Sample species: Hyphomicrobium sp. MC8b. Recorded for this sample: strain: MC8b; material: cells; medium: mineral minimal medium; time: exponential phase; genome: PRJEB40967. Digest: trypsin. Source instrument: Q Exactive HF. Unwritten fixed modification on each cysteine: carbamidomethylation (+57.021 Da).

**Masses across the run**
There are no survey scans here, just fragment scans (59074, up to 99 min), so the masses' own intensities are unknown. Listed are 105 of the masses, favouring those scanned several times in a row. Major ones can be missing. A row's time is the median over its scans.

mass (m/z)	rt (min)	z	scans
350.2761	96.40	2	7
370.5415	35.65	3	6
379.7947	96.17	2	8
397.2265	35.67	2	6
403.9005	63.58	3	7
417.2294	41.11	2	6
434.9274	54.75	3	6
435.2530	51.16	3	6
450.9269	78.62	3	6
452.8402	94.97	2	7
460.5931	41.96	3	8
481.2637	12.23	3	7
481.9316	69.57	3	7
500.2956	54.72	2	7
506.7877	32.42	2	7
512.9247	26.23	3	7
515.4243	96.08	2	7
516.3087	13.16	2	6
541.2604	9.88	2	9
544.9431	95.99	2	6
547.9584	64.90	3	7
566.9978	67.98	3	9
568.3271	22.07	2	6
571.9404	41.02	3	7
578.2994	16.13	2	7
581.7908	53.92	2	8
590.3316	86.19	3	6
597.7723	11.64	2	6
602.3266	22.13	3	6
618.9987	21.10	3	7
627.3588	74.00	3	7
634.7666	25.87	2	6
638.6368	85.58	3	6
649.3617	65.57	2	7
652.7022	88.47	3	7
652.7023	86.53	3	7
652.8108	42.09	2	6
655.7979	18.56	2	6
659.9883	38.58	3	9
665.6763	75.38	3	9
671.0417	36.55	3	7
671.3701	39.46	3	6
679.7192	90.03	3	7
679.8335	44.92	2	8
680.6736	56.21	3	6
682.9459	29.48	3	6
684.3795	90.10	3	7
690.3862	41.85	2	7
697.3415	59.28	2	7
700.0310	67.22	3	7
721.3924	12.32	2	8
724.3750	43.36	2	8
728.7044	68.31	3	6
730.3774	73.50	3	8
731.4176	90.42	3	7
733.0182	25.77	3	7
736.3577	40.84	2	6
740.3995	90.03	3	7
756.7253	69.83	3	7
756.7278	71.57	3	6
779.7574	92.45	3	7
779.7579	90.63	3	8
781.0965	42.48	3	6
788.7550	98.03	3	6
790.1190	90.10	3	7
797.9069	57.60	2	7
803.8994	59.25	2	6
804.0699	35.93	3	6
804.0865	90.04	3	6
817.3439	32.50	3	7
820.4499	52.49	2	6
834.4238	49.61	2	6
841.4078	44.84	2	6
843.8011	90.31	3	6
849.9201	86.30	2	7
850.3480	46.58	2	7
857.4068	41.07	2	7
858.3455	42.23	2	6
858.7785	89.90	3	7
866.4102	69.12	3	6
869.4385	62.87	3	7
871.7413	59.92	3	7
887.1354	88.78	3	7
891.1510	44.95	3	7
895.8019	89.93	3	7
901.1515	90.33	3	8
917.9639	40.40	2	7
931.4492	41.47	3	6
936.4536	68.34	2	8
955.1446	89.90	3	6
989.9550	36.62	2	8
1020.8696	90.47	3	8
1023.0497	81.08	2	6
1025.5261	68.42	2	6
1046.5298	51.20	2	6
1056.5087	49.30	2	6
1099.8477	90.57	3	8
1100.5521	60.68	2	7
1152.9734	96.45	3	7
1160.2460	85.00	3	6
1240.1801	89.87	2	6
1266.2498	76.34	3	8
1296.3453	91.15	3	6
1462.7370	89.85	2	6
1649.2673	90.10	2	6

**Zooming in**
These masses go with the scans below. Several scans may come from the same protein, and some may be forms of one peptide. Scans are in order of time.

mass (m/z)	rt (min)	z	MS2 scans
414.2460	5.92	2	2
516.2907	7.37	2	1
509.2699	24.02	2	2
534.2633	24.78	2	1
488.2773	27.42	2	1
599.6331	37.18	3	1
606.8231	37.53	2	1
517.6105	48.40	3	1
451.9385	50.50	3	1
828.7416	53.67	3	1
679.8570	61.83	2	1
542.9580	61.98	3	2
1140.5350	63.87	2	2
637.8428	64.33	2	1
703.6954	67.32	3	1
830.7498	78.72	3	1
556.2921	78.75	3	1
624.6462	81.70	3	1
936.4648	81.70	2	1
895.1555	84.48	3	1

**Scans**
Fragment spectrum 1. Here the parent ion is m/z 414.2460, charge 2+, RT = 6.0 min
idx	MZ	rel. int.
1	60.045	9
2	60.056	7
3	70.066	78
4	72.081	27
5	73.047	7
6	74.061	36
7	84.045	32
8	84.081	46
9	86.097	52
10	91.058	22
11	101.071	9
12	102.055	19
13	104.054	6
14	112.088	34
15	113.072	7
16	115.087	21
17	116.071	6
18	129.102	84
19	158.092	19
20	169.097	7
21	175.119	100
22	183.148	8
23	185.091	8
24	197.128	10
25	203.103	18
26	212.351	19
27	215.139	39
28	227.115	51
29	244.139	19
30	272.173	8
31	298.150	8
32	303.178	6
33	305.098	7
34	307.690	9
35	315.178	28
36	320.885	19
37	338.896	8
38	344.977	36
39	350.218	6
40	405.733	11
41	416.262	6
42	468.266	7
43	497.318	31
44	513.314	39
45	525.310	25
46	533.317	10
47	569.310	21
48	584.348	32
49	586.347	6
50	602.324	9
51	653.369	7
Marked peaks: 175.119 is y1 +R, 303.178 is y2 +Q, 416.262 is y3 +I, 513.314 is y4 +P, 584.348 is y5 +A, 244.139 is b2 +SR, 315.178 is b3 +A, 525.310 is b5 +PI, 653.369 is b6 +Q, 158.092 is y1-NH3, 227.115 is b2-NH3, 298.150 is b3-NH3, 60.045 is a1, 497.318 is a5, 405.733 is prec-NH3++, 169.097 is internal-AP, 70.066 is immonium P, 84.045 is immonium Q-NH3, 86.097 is immonium L/I, 101.071 is immonium Q, 112.088 is immonium R-NH3
Peptide call: SRAPIQR [high, 98%]

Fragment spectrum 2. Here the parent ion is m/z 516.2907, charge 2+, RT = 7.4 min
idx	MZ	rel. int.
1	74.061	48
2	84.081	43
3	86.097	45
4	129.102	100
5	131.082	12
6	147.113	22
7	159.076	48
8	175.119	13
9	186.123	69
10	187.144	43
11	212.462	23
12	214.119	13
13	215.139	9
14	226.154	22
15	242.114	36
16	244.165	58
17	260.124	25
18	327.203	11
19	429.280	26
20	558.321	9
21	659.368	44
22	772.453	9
Marked peaks: 147.113 is y1 +K, 244.165 is y2 +P, 429.280 is y4 +GK, 558.321 is y5 +E, 659.368 is y6 +T, 772.453 is y7 +L, 159.076 is b2 +TG, 260.124 is b3 +T, 129.102 is y1-H2O, 226.154 is y2-H2O, 242.114 is b3-H2O, 74.061 is a1, 131.082 is a2, 186.123 is internal-GK, 187.144 is internal-TL-CO, 215.139 is internal-TL, 84.081 is immonium K-NH3, 86.097 is immonium L/I
Peptide call: TGTLTEGKPK [high, 99%]

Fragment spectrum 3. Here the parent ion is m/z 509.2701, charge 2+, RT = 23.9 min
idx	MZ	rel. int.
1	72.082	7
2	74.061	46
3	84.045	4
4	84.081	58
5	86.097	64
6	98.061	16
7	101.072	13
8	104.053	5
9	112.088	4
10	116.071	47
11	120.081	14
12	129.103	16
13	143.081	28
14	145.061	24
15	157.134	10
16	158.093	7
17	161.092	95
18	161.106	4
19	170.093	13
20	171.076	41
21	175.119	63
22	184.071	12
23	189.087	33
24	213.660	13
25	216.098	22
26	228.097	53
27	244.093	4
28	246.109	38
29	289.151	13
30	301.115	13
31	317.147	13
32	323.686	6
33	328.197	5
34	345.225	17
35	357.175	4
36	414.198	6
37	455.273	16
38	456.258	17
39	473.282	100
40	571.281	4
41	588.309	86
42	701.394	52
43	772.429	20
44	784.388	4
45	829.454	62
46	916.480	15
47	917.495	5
Marked peaks: 175.119 is y1 +R, 345.225 is y3 +GL, 473.282 is y4 +Q, 588.309 is y5 +D, 701.394 is y6 +L, 772.429 is y7 +A, 829.454 is y8 +G, 916.480 is y9 +S, 189.087 is b2 +TS, 246.109 is b3 +G, 317.147 is b4 +A, 158.093 is y1-NH3, 328.197 is y3-NH3, 455.273 is y4-H2O, 456.258 is y4-NH3, 571.281 is y5-NH3, 171.076 is b2-H2O, 228.097 is b3-H2O, 74.061 is a1, 161.092 is a2, 289.151 is a4, 145.061 is internal-SG, 216.098 is internal-SGA, 244.093 is internal-DQ, 301.115 is internal-DQG, 357.175 is internal-LDQ, 414.198 is internal-LDQG, 84.045 is immonium Q-NH3, 86.097 is immonium L/I, 101.072 is immonium Q, 112.088 is immonium R-NH3
Peptide call: TSGALDQGLR [high, 99%]

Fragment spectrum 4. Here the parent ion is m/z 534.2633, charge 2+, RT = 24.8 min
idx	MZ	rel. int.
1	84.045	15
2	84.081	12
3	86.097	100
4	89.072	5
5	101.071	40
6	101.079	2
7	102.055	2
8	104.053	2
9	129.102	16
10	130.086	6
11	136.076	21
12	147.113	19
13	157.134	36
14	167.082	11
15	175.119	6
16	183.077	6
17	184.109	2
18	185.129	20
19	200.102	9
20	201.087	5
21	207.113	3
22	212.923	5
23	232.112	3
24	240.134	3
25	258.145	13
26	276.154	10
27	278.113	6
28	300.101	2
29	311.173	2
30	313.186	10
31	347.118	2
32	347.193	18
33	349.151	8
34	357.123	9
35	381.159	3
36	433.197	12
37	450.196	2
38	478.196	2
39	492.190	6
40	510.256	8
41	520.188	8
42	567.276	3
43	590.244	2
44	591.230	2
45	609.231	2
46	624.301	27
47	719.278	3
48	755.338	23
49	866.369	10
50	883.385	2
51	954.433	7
Marked peaks: 147.113 is y1 +K, 276.154 is y2 +E, 347.193 is y3 +A, 510.256 is y4 +Y, 567.276 is y5 +G, 624.301 is y6 +G, 755.338 is y7 +M, 954.433 is y9 +AQ, 185.129 is b2 +IA, 313.186 is b3 +Q, 129.102 is y1-H2O, 130.086 is y1-NH3, 258.145 is y2-H2O, 866.369 is y8-NH3, 433.197 is y8-H2O++, 157.134 is a2, 183.077 is internal-AE-H2O, 200.102 is internal-AQ, 201.087 is internal-AE, 278.113 is internal-GGY, 349.151 is internal-GGYA, 84.045 is immonium E-H2O, 84.081 is immonium K-NH3, 86.097 is immonium L/I, 101.071 is immonium Q, 102.055 is immonium E, 104.053 is immonium M, 136.076 is immonium Y
Peptide call: IAQMGGYAEK [high, 99%]

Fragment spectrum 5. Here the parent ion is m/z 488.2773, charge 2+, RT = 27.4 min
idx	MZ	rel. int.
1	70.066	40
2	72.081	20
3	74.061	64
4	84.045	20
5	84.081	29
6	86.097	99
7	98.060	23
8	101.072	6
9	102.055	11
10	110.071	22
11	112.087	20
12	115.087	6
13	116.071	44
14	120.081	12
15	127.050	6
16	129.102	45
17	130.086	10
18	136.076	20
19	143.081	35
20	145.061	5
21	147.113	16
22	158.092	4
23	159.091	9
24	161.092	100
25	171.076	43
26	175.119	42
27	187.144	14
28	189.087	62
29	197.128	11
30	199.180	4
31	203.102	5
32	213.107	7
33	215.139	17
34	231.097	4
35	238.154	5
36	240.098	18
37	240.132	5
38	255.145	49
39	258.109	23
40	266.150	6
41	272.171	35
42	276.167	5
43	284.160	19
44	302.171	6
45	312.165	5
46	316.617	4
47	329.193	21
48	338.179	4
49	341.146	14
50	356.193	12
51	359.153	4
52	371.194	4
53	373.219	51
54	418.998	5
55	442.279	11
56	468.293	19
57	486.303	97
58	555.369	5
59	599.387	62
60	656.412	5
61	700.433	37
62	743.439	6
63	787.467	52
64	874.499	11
Marked peaks: 175.119 is y1 +R, 272.171 is y2 +P, 373.219 is y3 +T, 486.303 is y4 +I, 599.387 is y5 +L, 700.433 is y6 +T, 787.467 is y7 +S, 874.499 is y8 +S, 189.087 is b2 +TS, 158.092 is y1-NH3, 255.145 is y2-NH3, 356.193 is y3-NH3, 468.293 is y4-H2O, 171.076 is b2-H2O, 258.109 is b3-H2O, 359.153 is b4-H2O, 74.061 is a1, 161.092 is a2, 187.144 is internal-TL-CO, 197.128 is internal-TL-H2O, 215.139 is internal-TL, 284.160 is internal-STL-H2O, 302.171 is internal-STL, 70.066 is immonium P, 86.097 is immonium L/I, 112.087 is immonium R-NH3
Peptide call: TSSTLITPR [high, 99%]

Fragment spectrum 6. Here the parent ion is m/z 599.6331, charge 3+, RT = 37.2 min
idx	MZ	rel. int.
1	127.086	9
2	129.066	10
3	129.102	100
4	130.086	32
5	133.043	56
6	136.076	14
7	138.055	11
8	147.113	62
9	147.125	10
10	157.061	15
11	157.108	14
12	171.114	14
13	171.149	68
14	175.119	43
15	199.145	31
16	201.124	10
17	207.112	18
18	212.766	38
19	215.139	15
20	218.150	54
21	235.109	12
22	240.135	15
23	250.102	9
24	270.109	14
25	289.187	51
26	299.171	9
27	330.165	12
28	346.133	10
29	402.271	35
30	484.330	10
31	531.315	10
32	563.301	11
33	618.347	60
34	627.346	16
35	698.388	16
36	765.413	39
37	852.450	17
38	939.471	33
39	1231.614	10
Marked peaks: -
Peptide call: unidentified

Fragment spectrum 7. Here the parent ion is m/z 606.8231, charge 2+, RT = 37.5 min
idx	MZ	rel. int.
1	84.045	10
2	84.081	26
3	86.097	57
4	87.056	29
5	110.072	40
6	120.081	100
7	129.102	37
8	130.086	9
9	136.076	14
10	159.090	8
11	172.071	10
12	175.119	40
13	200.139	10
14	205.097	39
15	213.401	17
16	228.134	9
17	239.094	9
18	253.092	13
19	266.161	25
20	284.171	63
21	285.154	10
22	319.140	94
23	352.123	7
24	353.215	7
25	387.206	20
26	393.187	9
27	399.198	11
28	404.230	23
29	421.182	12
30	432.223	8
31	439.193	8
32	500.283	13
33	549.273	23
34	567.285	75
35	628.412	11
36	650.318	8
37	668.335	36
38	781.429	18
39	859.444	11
Marked peaks: -
Peptide call: none found

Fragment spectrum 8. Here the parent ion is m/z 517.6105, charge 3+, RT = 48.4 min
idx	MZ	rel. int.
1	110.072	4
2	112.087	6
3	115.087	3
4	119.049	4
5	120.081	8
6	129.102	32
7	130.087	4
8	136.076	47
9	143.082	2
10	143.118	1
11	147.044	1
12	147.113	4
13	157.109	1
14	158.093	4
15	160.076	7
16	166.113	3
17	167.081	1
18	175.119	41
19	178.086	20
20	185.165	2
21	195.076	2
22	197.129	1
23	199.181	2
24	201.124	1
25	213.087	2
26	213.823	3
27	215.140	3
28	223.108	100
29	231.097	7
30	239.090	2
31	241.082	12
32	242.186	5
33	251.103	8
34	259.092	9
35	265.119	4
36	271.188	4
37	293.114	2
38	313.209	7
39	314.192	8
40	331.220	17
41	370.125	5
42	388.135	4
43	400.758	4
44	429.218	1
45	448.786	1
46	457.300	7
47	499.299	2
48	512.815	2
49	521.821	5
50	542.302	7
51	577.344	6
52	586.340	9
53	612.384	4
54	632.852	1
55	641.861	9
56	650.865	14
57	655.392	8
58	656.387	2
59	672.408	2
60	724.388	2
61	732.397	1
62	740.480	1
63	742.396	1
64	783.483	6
Marked peaks: 175.119 is y1 +R, 331.220 is y2 +R, 166.113 is y2++, 672.408 is y5 +LLD, 400.758 is y6++ +K, 457.300 is y7++ +L, 521.821 is y8++ +E, 586.340 is y9++ +E, 650.865 is y10++ +E, 732.397 is y11++ +Y, 251.103 is b2 +SY, 157.109 is y1-H2O, 158.093 is y1-NH3, 313.209 is y2-H2O, 314.192 is y2-NH3, 429.218 is y3-NH3, 542.302 is y4-NH3, 655.392 is y5-NH3, 783.483 is y6-NH3, 448.786 is y7-NH3++, 512.815 is y8-H2O++, 641.861 is y10-H2O++, 223.108 is a2, 231.097 is internal-EE-CO, 241.082 is internal-EE-H2O, 242.186 is internal-LK, 259.092 is internal-EE, 265.119 is internal-YE-CO, 293.114 is internal-YE, 370.125 is internal-EEE-H2O, 388.135 is internal-EEE, 112.087 is immonium R-NH3, 136.076 is immonium Y
Peptide call: SYEEELKLLDRR [high, 99%]

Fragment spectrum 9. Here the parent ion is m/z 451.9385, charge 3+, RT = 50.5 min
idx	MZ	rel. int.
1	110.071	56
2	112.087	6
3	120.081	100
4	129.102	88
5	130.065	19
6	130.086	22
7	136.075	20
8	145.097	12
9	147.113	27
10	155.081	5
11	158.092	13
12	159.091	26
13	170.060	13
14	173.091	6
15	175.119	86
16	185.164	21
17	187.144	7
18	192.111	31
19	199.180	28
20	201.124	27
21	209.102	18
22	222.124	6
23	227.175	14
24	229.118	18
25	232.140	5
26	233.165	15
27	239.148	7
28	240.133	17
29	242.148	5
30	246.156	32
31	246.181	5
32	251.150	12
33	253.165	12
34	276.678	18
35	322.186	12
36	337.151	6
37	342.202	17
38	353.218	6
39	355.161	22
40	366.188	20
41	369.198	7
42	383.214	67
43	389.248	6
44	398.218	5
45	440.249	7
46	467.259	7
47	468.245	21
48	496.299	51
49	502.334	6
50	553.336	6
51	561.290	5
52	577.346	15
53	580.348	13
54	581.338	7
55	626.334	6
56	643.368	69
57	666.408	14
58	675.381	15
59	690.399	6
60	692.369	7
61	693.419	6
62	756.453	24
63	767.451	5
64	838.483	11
Marked peaks: 175.119 is y1 +R, 246.156 is y2 +A, 383.214 is y3 +H, 192.111 is y3++, 496.299 is y4 +I, 643.368 is y5 +F, 322.186 is y5++, 756.453 is y6 +L, 158.092 is y1-NH3, 366.188 is y3-NH3, 626.334 is y5-NH3, 239.148 is b2-H2O, 240.133 is b2-NH3, 120.081 is b2-H2O++, 355.161 is b3-NH3, 467.259 is b4-H2O, 468.245 is b4-NH3, 580.348 is b5-H2O, 199.180 is internal-LL-CO, 201.124 is internal-DL-CO, 209.102 is internal-HA, 227.175 is internal-LL, 229.118 is internal-DL, 251.150 is internal-IH, 342.202 is internal-DLL, 398.218 is internal-FIH, 110.071 is immonium H, 112.087 is immonium R-NH3
Peptide call: QKDLLLFIHAR [high, 99%]

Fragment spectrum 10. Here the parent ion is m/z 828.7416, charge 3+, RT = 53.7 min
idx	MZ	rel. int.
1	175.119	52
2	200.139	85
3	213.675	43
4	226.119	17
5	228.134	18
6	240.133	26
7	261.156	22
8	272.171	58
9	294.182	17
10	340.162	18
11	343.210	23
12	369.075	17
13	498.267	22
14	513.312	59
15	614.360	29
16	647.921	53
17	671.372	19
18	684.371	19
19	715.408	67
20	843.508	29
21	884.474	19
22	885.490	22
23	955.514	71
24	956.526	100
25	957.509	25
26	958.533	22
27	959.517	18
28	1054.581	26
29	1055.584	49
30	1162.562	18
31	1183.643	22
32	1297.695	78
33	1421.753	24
Marked peaks: -
Peptide call: no peptide assigned

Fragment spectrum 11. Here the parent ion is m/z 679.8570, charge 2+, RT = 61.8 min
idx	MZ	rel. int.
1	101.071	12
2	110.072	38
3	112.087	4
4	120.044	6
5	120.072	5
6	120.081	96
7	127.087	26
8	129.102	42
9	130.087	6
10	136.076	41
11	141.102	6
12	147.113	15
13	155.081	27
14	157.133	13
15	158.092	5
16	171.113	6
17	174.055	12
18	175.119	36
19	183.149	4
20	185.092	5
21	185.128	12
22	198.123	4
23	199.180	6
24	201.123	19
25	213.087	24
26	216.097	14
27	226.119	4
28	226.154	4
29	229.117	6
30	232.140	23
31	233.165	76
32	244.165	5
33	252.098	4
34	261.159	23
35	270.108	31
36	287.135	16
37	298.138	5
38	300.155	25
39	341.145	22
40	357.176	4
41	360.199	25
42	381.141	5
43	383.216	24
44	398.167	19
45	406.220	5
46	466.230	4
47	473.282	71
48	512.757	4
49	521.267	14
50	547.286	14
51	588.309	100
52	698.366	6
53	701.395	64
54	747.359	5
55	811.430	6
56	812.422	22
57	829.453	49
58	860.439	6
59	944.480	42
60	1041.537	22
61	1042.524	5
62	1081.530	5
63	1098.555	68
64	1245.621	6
Marked peaks: 175.119 is y1 +R, 232.140 is y2 +G, 360.199 is y3 +Q, 473.282 is y4 +I, 588.309 is y5 +D, 701.395 is y6 +I, 829.453 is y7 +Q, 944.480 is y8 +D, 1041.537 is y9 +P, 521.267 is y9++, 1098.555 is y10 +G, 1245.621 is y11 +F, 261.159 is b2 +IF, 158.092 is y1-NH3, 812.422 is y7-NH3, 406.220 is y7-H2O++, 512.757 is y9-NH3++, 1081.530 is y10-NH3, 233.165 is a2, 127.087 is internal-GP-CO, 155.081 is internal-GP, 185.092 is internal-PD-CO, 201.123 is internal-ID-CO, 213.087 is internal-PD, 229.117 is internal-ID, 270.108 is internal-GPD, 341.145 is internal-PDQ, 357.176 is internal-DQI, 398.167 is internal-GPDQ, 101.071 is immonium Q, 112.087 is immonium R-NH3, 120.081 is immonium F
Peptide call: IFGPDQIDIQGR [high, 99%]

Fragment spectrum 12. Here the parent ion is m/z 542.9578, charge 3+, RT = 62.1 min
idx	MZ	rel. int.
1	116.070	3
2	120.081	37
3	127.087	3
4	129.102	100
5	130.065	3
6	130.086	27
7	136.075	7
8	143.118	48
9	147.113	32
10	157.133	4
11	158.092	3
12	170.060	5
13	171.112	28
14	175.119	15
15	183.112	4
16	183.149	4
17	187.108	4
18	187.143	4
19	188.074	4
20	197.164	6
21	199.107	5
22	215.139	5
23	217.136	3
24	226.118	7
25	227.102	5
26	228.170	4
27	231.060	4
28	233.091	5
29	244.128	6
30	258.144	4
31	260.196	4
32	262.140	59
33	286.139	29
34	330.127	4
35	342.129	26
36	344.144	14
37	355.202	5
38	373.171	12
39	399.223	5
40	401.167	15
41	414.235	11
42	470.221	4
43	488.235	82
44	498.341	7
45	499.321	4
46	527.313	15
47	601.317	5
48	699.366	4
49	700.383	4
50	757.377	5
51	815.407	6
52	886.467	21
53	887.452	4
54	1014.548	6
Marked peaks: 147.113 is y1 +K, 262.140 is y2 +D, 488.235 is y4 +PE, 601.317 is y5 +L, 700.383 is y6 +V, 815.407 is y7 +D, 1014.548 is y9 +KA, 757.377 is y14++, 171.112 is b2 +LG, 399.223 is b4 +ID, 129.102 is y1-H2O, 130.086 is y1-NH3, 244.128 is y2-H2O, 373.171 is y3-H2O, 470.221 is y4-H2O, 143.118 is a2, 199.107 is internal-PE-CO, 227.102 is internal-PE, 228.170 is internal-VK, 231.060 is internal-DD, 286.139 is internal-GID, 330.127 is internal-DDV, 342.129 is internal-PED, 344.144 is internal-IDD, 401.167 is internal-GIDD, 414.235 is internal-DVKA
Peptide call: LGIDDVKADVLPEDK [high, 99%]

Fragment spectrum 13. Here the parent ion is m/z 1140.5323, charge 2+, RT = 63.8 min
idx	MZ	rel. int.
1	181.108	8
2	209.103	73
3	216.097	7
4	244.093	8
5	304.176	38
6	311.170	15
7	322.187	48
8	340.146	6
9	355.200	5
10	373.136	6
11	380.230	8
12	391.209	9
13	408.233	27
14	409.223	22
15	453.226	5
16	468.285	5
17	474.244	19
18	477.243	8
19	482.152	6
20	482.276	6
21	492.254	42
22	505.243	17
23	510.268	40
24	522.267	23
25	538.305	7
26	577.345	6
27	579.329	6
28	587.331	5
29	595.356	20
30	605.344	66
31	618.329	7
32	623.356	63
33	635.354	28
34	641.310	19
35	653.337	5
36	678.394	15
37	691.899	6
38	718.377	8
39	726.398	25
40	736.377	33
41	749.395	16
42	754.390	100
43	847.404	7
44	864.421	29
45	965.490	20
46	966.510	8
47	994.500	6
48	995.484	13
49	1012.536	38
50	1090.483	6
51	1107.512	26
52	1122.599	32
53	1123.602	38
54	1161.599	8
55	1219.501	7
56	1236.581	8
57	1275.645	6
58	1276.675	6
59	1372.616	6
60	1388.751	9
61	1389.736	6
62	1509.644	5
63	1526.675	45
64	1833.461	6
Marked peaks: 1372.616 is y14, 1526.675 is y16 +PG, 209.103 is b2 +HA, 322.187 is b3 +I, 409.223 is b4 +S, 510.268 is b5 +T, 623.356 is b6 +I, 754.390 is b7 +M, 965.490 is b10 +PGG, 1161.599 is b12 +PV, 1275.645 is b13 +N, 1388.751 is b14 +L, 216.097 is y3-H2O, 1509.644 is y16-NH3, 304.176 is b3-H2O, 391.209 is b4-H2O, 492.254 is b5-H2O, 605.344 is b6-H2O, 736.377 is b7-H2O, 864.421 is b17-H2O++, 181.108 is a2, 482.276 is a5, 595.356 is a6, 726.398 is a7, 244.093 is internal-DQ, 311.170 is internal-PVN, 522.267 is internal-PGGPVN
Peptide call: HAISTIMPGGPVNLNDQDGEGTG [high, 99%]

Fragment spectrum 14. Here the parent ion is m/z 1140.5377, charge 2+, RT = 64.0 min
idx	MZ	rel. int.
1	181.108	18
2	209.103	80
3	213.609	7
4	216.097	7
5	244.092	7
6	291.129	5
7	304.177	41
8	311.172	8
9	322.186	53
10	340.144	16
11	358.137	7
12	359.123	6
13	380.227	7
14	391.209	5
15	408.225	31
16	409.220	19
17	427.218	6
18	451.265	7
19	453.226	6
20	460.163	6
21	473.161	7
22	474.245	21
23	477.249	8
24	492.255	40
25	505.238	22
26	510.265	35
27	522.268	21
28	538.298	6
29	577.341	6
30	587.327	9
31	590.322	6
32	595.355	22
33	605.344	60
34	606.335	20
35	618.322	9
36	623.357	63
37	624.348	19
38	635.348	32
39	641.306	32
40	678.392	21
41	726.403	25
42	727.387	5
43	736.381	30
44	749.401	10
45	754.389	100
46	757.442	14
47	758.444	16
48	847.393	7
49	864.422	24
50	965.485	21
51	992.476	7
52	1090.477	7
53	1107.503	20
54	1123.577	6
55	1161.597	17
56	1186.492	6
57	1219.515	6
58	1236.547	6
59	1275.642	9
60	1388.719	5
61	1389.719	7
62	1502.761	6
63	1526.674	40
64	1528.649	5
The same precursor as scan 13 and at about the same time. Shared peaks include that scan's b4, b5, b6, b7, b10, b12, b13 and y16.
Marked peaks: 1526.674 is y16, 209.103 is b2 +HA, 322.186 is b3 +I, 409.220 is b4 +S, 510.265 is b5 +T, 623.357 is b6 +I, 754.389 is b7 +M, 965.485 is b10 +PGG, 1161.597 is b12 +PV, 1275.642 is b13 +N, 1388.719 is b14 +L, 1502.761 is b15 +N, 216.097 is y3-H2O, 304.177 is b3-H2O, 391.209 is b4-H2O, 492.255 is b5-H2O, 605.344 is b6-H2O, 736.381 is b7-H2O, 864.422 is b17-H2O++, 181.108 is a2, 595.355 is a6, 244.092 is internal-DQ, 311.172 is internal-PVN, 358.137 is internal-NDQ, 408.225 is internal-PGGPV, 473.161 is internal-NDQD, 522.268 is internal-PGGPVN, 538.298 is internal-PVNLN, 1389.719 is b14 13C
Peptide call: HAISTIMPGGPVNLNDQDGEGTG [high, 99%]

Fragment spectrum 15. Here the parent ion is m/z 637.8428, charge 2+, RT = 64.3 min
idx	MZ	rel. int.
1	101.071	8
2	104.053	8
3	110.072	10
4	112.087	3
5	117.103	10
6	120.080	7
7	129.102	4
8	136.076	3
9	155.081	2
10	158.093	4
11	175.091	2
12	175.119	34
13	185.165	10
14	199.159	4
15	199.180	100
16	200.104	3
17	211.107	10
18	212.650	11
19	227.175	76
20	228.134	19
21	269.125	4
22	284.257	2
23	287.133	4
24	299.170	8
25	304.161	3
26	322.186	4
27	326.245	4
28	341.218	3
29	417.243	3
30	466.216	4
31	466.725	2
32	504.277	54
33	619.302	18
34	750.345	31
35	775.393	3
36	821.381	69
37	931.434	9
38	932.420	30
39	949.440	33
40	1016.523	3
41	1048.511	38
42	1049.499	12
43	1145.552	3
Marked peaks: 175.119 is y1 +R, 304.161 is y2 +E, 417.243 is y3 +L, 750.345 is y6 +M(ox)DA, 821.381 is y7 +A, 949.440 is y8 +Q, 1048.511 is y9 +V, 227.175 is b2 +LL, 326.245 is b3 +V, 158.093 is y1-NH3, 287.133 is y2-NH3, 931.434 is y8-H2O, 932.420 is y8-NH3, 466.216 is y8-H2O++, 199.180 is a2, 200.104 is internal-QA, 228.134 is internal-VQ, 299.170 is internal-VQA, 341.218 is internal-LVQ, 101.071 is immonium Q, 104.053 is immonium M, 112.087 is immonium R-NH3
Peptide call: LLVQAM(ox)DALER [high, 99%]

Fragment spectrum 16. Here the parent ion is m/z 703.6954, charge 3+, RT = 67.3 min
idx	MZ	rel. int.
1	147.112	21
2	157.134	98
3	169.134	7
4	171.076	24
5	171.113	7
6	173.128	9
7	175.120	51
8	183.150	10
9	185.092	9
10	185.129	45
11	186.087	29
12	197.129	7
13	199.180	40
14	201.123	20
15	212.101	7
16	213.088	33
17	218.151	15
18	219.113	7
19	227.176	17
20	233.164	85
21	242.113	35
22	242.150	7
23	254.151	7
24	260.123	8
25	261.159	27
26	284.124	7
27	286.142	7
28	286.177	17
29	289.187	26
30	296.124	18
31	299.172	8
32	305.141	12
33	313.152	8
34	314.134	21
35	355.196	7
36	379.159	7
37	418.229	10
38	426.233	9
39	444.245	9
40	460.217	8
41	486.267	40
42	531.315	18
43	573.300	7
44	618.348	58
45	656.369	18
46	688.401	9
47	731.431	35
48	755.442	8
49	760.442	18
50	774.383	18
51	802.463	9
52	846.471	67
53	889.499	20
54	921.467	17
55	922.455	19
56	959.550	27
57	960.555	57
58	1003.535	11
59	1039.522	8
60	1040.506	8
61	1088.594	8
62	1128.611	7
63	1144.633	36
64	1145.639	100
Marked peaks: -
Peptide call: unassigned

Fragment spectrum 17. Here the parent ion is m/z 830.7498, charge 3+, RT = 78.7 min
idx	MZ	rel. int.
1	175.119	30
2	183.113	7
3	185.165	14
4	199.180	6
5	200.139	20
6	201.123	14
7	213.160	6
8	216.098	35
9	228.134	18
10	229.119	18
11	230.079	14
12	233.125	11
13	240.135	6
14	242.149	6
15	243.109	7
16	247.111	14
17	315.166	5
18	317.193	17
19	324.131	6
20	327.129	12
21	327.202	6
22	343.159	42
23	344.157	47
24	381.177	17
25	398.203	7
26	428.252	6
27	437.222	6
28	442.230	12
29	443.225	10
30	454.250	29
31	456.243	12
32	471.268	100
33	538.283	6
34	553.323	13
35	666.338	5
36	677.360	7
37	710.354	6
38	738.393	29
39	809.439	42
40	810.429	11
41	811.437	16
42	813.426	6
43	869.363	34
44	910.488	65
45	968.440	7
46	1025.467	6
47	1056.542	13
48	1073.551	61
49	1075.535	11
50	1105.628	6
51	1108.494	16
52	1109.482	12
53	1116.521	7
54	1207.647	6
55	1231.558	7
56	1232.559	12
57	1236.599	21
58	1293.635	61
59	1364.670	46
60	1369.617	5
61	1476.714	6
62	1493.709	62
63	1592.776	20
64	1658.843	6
Marked peaks: 175.119 is y1 +R, 317.193 is y3 +AA, 454.250 is y4 +H, 553.323 is y5 +V, 738.393 is y7 +GQ, 809.439 is y8 +A, 910.488 is y9 +T, 1073.551 is y10 +Y, 1236.599 is y11 +Y, 1293.635 is y12 +G, 1364.670 is y13 +A, 1493.709 is y14 +E, 1592.776 is y15 +V, 216.098 is b2 +TN, 344.157 is b3 +Q, 443.225 is b4 +V, 437.222 is y4-NH3, 327.129 is b3-NH3, 185.165 is internal-VL-CO, 200.139 is internal-QV-CO, 201.123 is internal-LD-CO, 213.160 is internal-VL, 228.134 is internal-QV, 229.119 is internal-LD, 230.079 is internal-DN, 243.109 is internal-NQ, 327.202 is internal-NLV, 343.159 is internal-LDN, 442.230 is internal-VLDN, 456.243 is internal-QVLD
Peptide call: TNQVLDNLVEAGYYTAGQVHAAR [high, 99%]

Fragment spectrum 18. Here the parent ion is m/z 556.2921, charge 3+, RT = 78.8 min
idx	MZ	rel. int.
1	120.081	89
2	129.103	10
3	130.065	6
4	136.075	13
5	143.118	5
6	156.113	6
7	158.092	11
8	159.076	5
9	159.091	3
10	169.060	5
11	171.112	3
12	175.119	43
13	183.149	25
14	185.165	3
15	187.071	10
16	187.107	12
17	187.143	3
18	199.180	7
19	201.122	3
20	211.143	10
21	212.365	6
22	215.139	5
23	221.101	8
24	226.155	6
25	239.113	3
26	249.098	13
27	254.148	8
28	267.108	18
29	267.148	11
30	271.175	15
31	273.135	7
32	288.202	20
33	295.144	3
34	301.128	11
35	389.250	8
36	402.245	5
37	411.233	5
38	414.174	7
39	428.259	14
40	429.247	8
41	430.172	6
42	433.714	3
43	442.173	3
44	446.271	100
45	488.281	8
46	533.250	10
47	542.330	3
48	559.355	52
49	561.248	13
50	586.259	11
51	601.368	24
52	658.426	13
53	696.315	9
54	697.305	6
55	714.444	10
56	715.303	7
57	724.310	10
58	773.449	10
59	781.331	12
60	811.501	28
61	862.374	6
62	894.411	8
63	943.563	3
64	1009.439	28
Marked peaks: -
Peptide call: unidentified

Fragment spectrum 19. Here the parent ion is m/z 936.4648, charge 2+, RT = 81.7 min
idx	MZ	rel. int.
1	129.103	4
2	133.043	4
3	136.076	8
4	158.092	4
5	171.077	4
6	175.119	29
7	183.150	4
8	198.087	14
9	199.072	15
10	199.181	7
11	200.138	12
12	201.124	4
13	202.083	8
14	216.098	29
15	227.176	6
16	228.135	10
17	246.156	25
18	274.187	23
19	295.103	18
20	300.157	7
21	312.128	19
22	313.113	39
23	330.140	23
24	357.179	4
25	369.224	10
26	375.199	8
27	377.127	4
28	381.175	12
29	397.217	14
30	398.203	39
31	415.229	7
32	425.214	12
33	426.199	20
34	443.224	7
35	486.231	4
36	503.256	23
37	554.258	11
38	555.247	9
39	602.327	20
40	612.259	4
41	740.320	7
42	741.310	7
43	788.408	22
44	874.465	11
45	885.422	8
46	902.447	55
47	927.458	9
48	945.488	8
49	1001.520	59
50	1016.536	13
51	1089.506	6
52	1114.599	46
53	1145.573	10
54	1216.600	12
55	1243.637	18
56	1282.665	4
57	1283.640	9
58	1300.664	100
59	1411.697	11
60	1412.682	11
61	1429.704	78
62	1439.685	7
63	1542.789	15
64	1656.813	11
Marked peaks: 175.119 is y1 +R, 246.156 is y2 +A, 375.199 is y3 +E, 503.256 is y4 +Q, 602.327 is y5 +V, 788.408 is y6 +W, 902.447 is y7 +N, 1001.520 is y8 +V, 1114.599 is y9 +I, 1243.637 is y10 +E, 1300.664 is y11 +G, 1429.704 is y12 +E, 1542.789 is y13 +I, 216.098 is b2 +QS, 330.140 is b3 +N, 443.224 is b4 +I, 158.092 is y1-NH3, 486.231 is y4-NH3, 885.422 is y7-NH3, 1283.640 is y11-NH3, 1411.697 is y12-H2O, 1412.682 is y12-NH3, 198.087 is b2-H2O, 199.072 is b2-NH3, 312.128 is b3-H2O, 313.113 is b3-NH3, 425.214 is b4-H2O, 426.199 is b4-NH3, 554.258 is b5-H2O, 612.259 is b6-NH3, 740.320 is b7-H2O, 741.310 is b7-NH3, 415.229 is a4, 927.458 is prec-H2O++, 200.138 is internal-NI-CO, 202.083 is internal-SN, 228.135 is internal-NI, 300.157 is internal-IEG, 357.179 is internal-NIE
Peptide call: QSNIEGEIVNWVQEAR [low, 50%]; else QSNIEGELVNWVQEAR [low, 50%]

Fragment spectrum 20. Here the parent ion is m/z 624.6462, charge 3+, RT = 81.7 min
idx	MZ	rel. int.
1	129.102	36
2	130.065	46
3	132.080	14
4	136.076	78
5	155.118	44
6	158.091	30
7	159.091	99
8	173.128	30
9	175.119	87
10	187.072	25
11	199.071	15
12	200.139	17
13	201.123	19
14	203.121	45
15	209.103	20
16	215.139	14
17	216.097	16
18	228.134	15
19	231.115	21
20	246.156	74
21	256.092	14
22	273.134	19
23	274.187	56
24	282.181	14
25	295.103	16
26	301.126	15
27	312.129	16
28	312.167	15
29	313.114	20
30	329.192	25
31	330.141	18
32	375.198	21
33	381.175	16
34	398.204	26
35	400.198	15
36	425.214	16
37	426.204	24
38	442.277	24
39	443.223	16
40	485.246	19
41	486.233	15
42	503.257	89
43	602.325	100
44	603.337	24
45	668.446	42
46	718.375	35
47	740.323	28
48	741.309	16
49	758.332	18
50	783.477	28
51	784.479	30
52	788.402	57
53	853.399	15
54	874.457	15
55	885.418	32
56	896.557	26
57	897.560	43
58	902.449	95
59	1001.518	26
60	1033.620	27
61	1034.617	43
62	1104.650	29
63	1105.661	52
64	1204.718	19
Marked peaks: 175.119 is y1 +R, 246.156 is y2 +A, 375.198 is y3 +E, 503.257 is y4 +Q, 602.325 is y5 +V, 788.402 is y6 +W, 902.449 is y7 +N, 1001.518 is y8 +V, 216.097 is b2 +QS, 330.141 is b3 +N, 443.223 is b4 +I, 758.332 is b7 +EGE, 158.091 is y1-NH3, 485.246 is y4-H2O, 486.233 is y4-NH3, 885.418 is y7-NH3, 199.071 is b2-NH3, 312.129 is b3-H2O, 313.114 is b3-NH3, 425.214 is b4-H2O, 426.204 is b4-NH3, 740.323 is b7-H2O, 741.309 is b7-NH3, 853.399 is b8-H2O, 187.072 is internal-EG, 200.139 is internal-NI-CO, 228.134 is internal-NI, 400.198 is internal-VNW, 159.091 is immonium W
Peptide call: QSNIEGEIVNWVQEAR [low, 50%]; else QSNIEGELVNWVQEAR [low, 50%]

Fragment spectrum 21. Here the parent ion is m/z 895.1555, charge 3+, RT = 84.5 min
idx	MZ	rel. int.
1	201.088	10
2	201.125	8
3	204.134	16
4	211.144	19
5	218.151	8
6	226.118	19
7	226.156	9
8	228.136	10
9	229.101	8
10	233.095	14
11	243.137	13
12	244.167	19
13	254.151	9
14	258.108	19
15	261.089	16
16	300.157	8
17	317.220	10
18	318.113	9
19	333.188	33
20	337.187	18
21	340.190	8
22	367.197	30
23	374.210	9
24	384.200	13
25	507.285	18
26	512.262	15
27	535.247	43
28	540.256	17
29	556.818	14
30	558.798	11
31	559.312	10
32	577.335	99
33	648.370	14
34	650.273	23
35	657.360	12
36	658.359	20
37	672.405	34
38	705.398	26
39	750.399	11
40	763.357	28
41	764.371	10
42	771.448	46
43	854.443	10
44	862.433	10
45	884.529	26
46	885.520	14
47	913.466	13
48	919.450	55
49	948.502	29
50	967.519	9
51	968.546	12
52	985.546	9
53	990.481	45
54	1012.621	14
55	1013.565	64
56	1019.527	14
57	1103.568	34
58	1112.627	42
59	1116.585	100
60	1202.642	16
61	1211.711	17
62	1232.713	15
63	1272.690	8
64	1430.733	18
Marked peaks: 204.134 is y2 +GK, 367.197 is y3 +Y, 577.335 is y5 +PL, 648.370 is y6 +A, 705.398 is y7 +G, 948.502 is y9 +GW, 1019.527 is y10 +A, 1116.585 is y11 +P, 558.798 is y11++, 1272.690 is y13 +GV, 658.359 is b8, 771.448 is b9 +I, 884.529 is b10 +I, 1013.565 is b11 +E, 507.285 is b11++, 1112.627 is b12 +V, 556.818 is b12++, 1211.711 is b13 +V, 201.088 is internal-AE, 211.144 is internal-PL, 226.118 is internal-PAG, 228.136 is internal-VGA, 243.137 is internal-IE, 254.151 is internal-GVP, 258.108 is internal-AEG, 300.157 is internal-VAE, 374.210 is internal-PLY, 540.256 is internal-PAGWGA
Peptide call: KAGSSVGAIIEVVAEGVPAGWGAPLYGK [high, 99%]

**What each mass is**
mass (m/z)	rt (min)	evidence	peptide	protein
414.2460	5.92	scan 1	SRAPIQR	Cu+-exporting ATPase (A0A1I7NCS9)
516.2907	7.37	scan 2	TGTLTEGKPK	Cu+-exporting ATPase (A0A1I7NCS9)
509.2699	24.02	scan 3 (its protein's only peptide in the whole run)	TSGALDQGLR	Integral membrane protein (N0B987) (rests on one peptide)
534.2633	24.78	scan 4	IAQMGGYAEK	Phosphate-specific transport system accessory protein PhoU (A0A1I7MV95)
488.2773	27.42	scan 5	TSSTLITPR	Phosphate-specific transport system accessory protein PhoU (A0A1I7MV95)
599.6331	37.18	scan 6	not assigned	-
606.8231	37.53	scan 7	not assigned	-
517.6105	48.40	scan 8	SYEEELKLLDRR	a variant or close relative of Phosphate-specific transport system accessory protein PhoU (A0A1I7MV95)
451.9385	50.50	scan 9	QKDLLLFIHAR	lexA
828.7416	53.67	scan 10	not assigned	-
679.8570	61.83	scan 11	IFGPDQIDIQGR	lexA
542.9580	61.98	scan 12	LGIDDVKADVLPEDK	Cu+-exporting ATPase (A0A1I7NCS9)
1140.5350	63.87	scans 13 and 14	HAISTIMPGGPVNLNDQDGEGTG	-
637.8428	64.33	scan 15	LLVQAM(ox)DALER	Phosphate-specific transport system accessory protein PhoU (A0A1I7MV95)
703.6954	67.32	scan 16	not assigned	-
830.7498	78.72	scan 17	TNQVLDNLVEAGYYTAGQVHAAR	Penicillin-binding protein (N0B3M1)
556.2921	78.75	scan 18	not assigned	-
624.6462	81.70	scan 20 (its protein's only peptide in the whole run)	QSNIEGEIVNWVQEAR (I or L uncertain)	aroQ (rests on one peptide)
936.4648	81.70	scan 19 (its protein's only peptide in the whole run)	QSNIEGEIVNWVQEAR (I or L uncertain)	aroQ (rests on one peptide)
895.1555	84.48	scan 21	KAGSSVGAIIEVVAEGVPAGWGAPLYGK	-

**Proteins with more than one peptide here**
- Scans 1, 2 and 12: 3 peptides of Cu+-exporting ATPase (SAMN04488557_1570, A0A1I7NCS9, Hyphomicrobium facile). These scans cover residues 384-390, 484-493 and 648-662 of its 794 residues.
- Scans 4, 5, 8 and 15: 4 peptides of Phosphate-specific transport system accessory protein PhoU (SAMN04488557_0427, A0A1I7MV95, Hyphomicrobium facile) or of its close relatives.
- Scans 9 and 11: 2 peptides of LexA repressor (lexA, A0A1I7NFU0, Hyphomicrobium facile). These scans cover residues 26-36 and 264-275 of its 283 residues.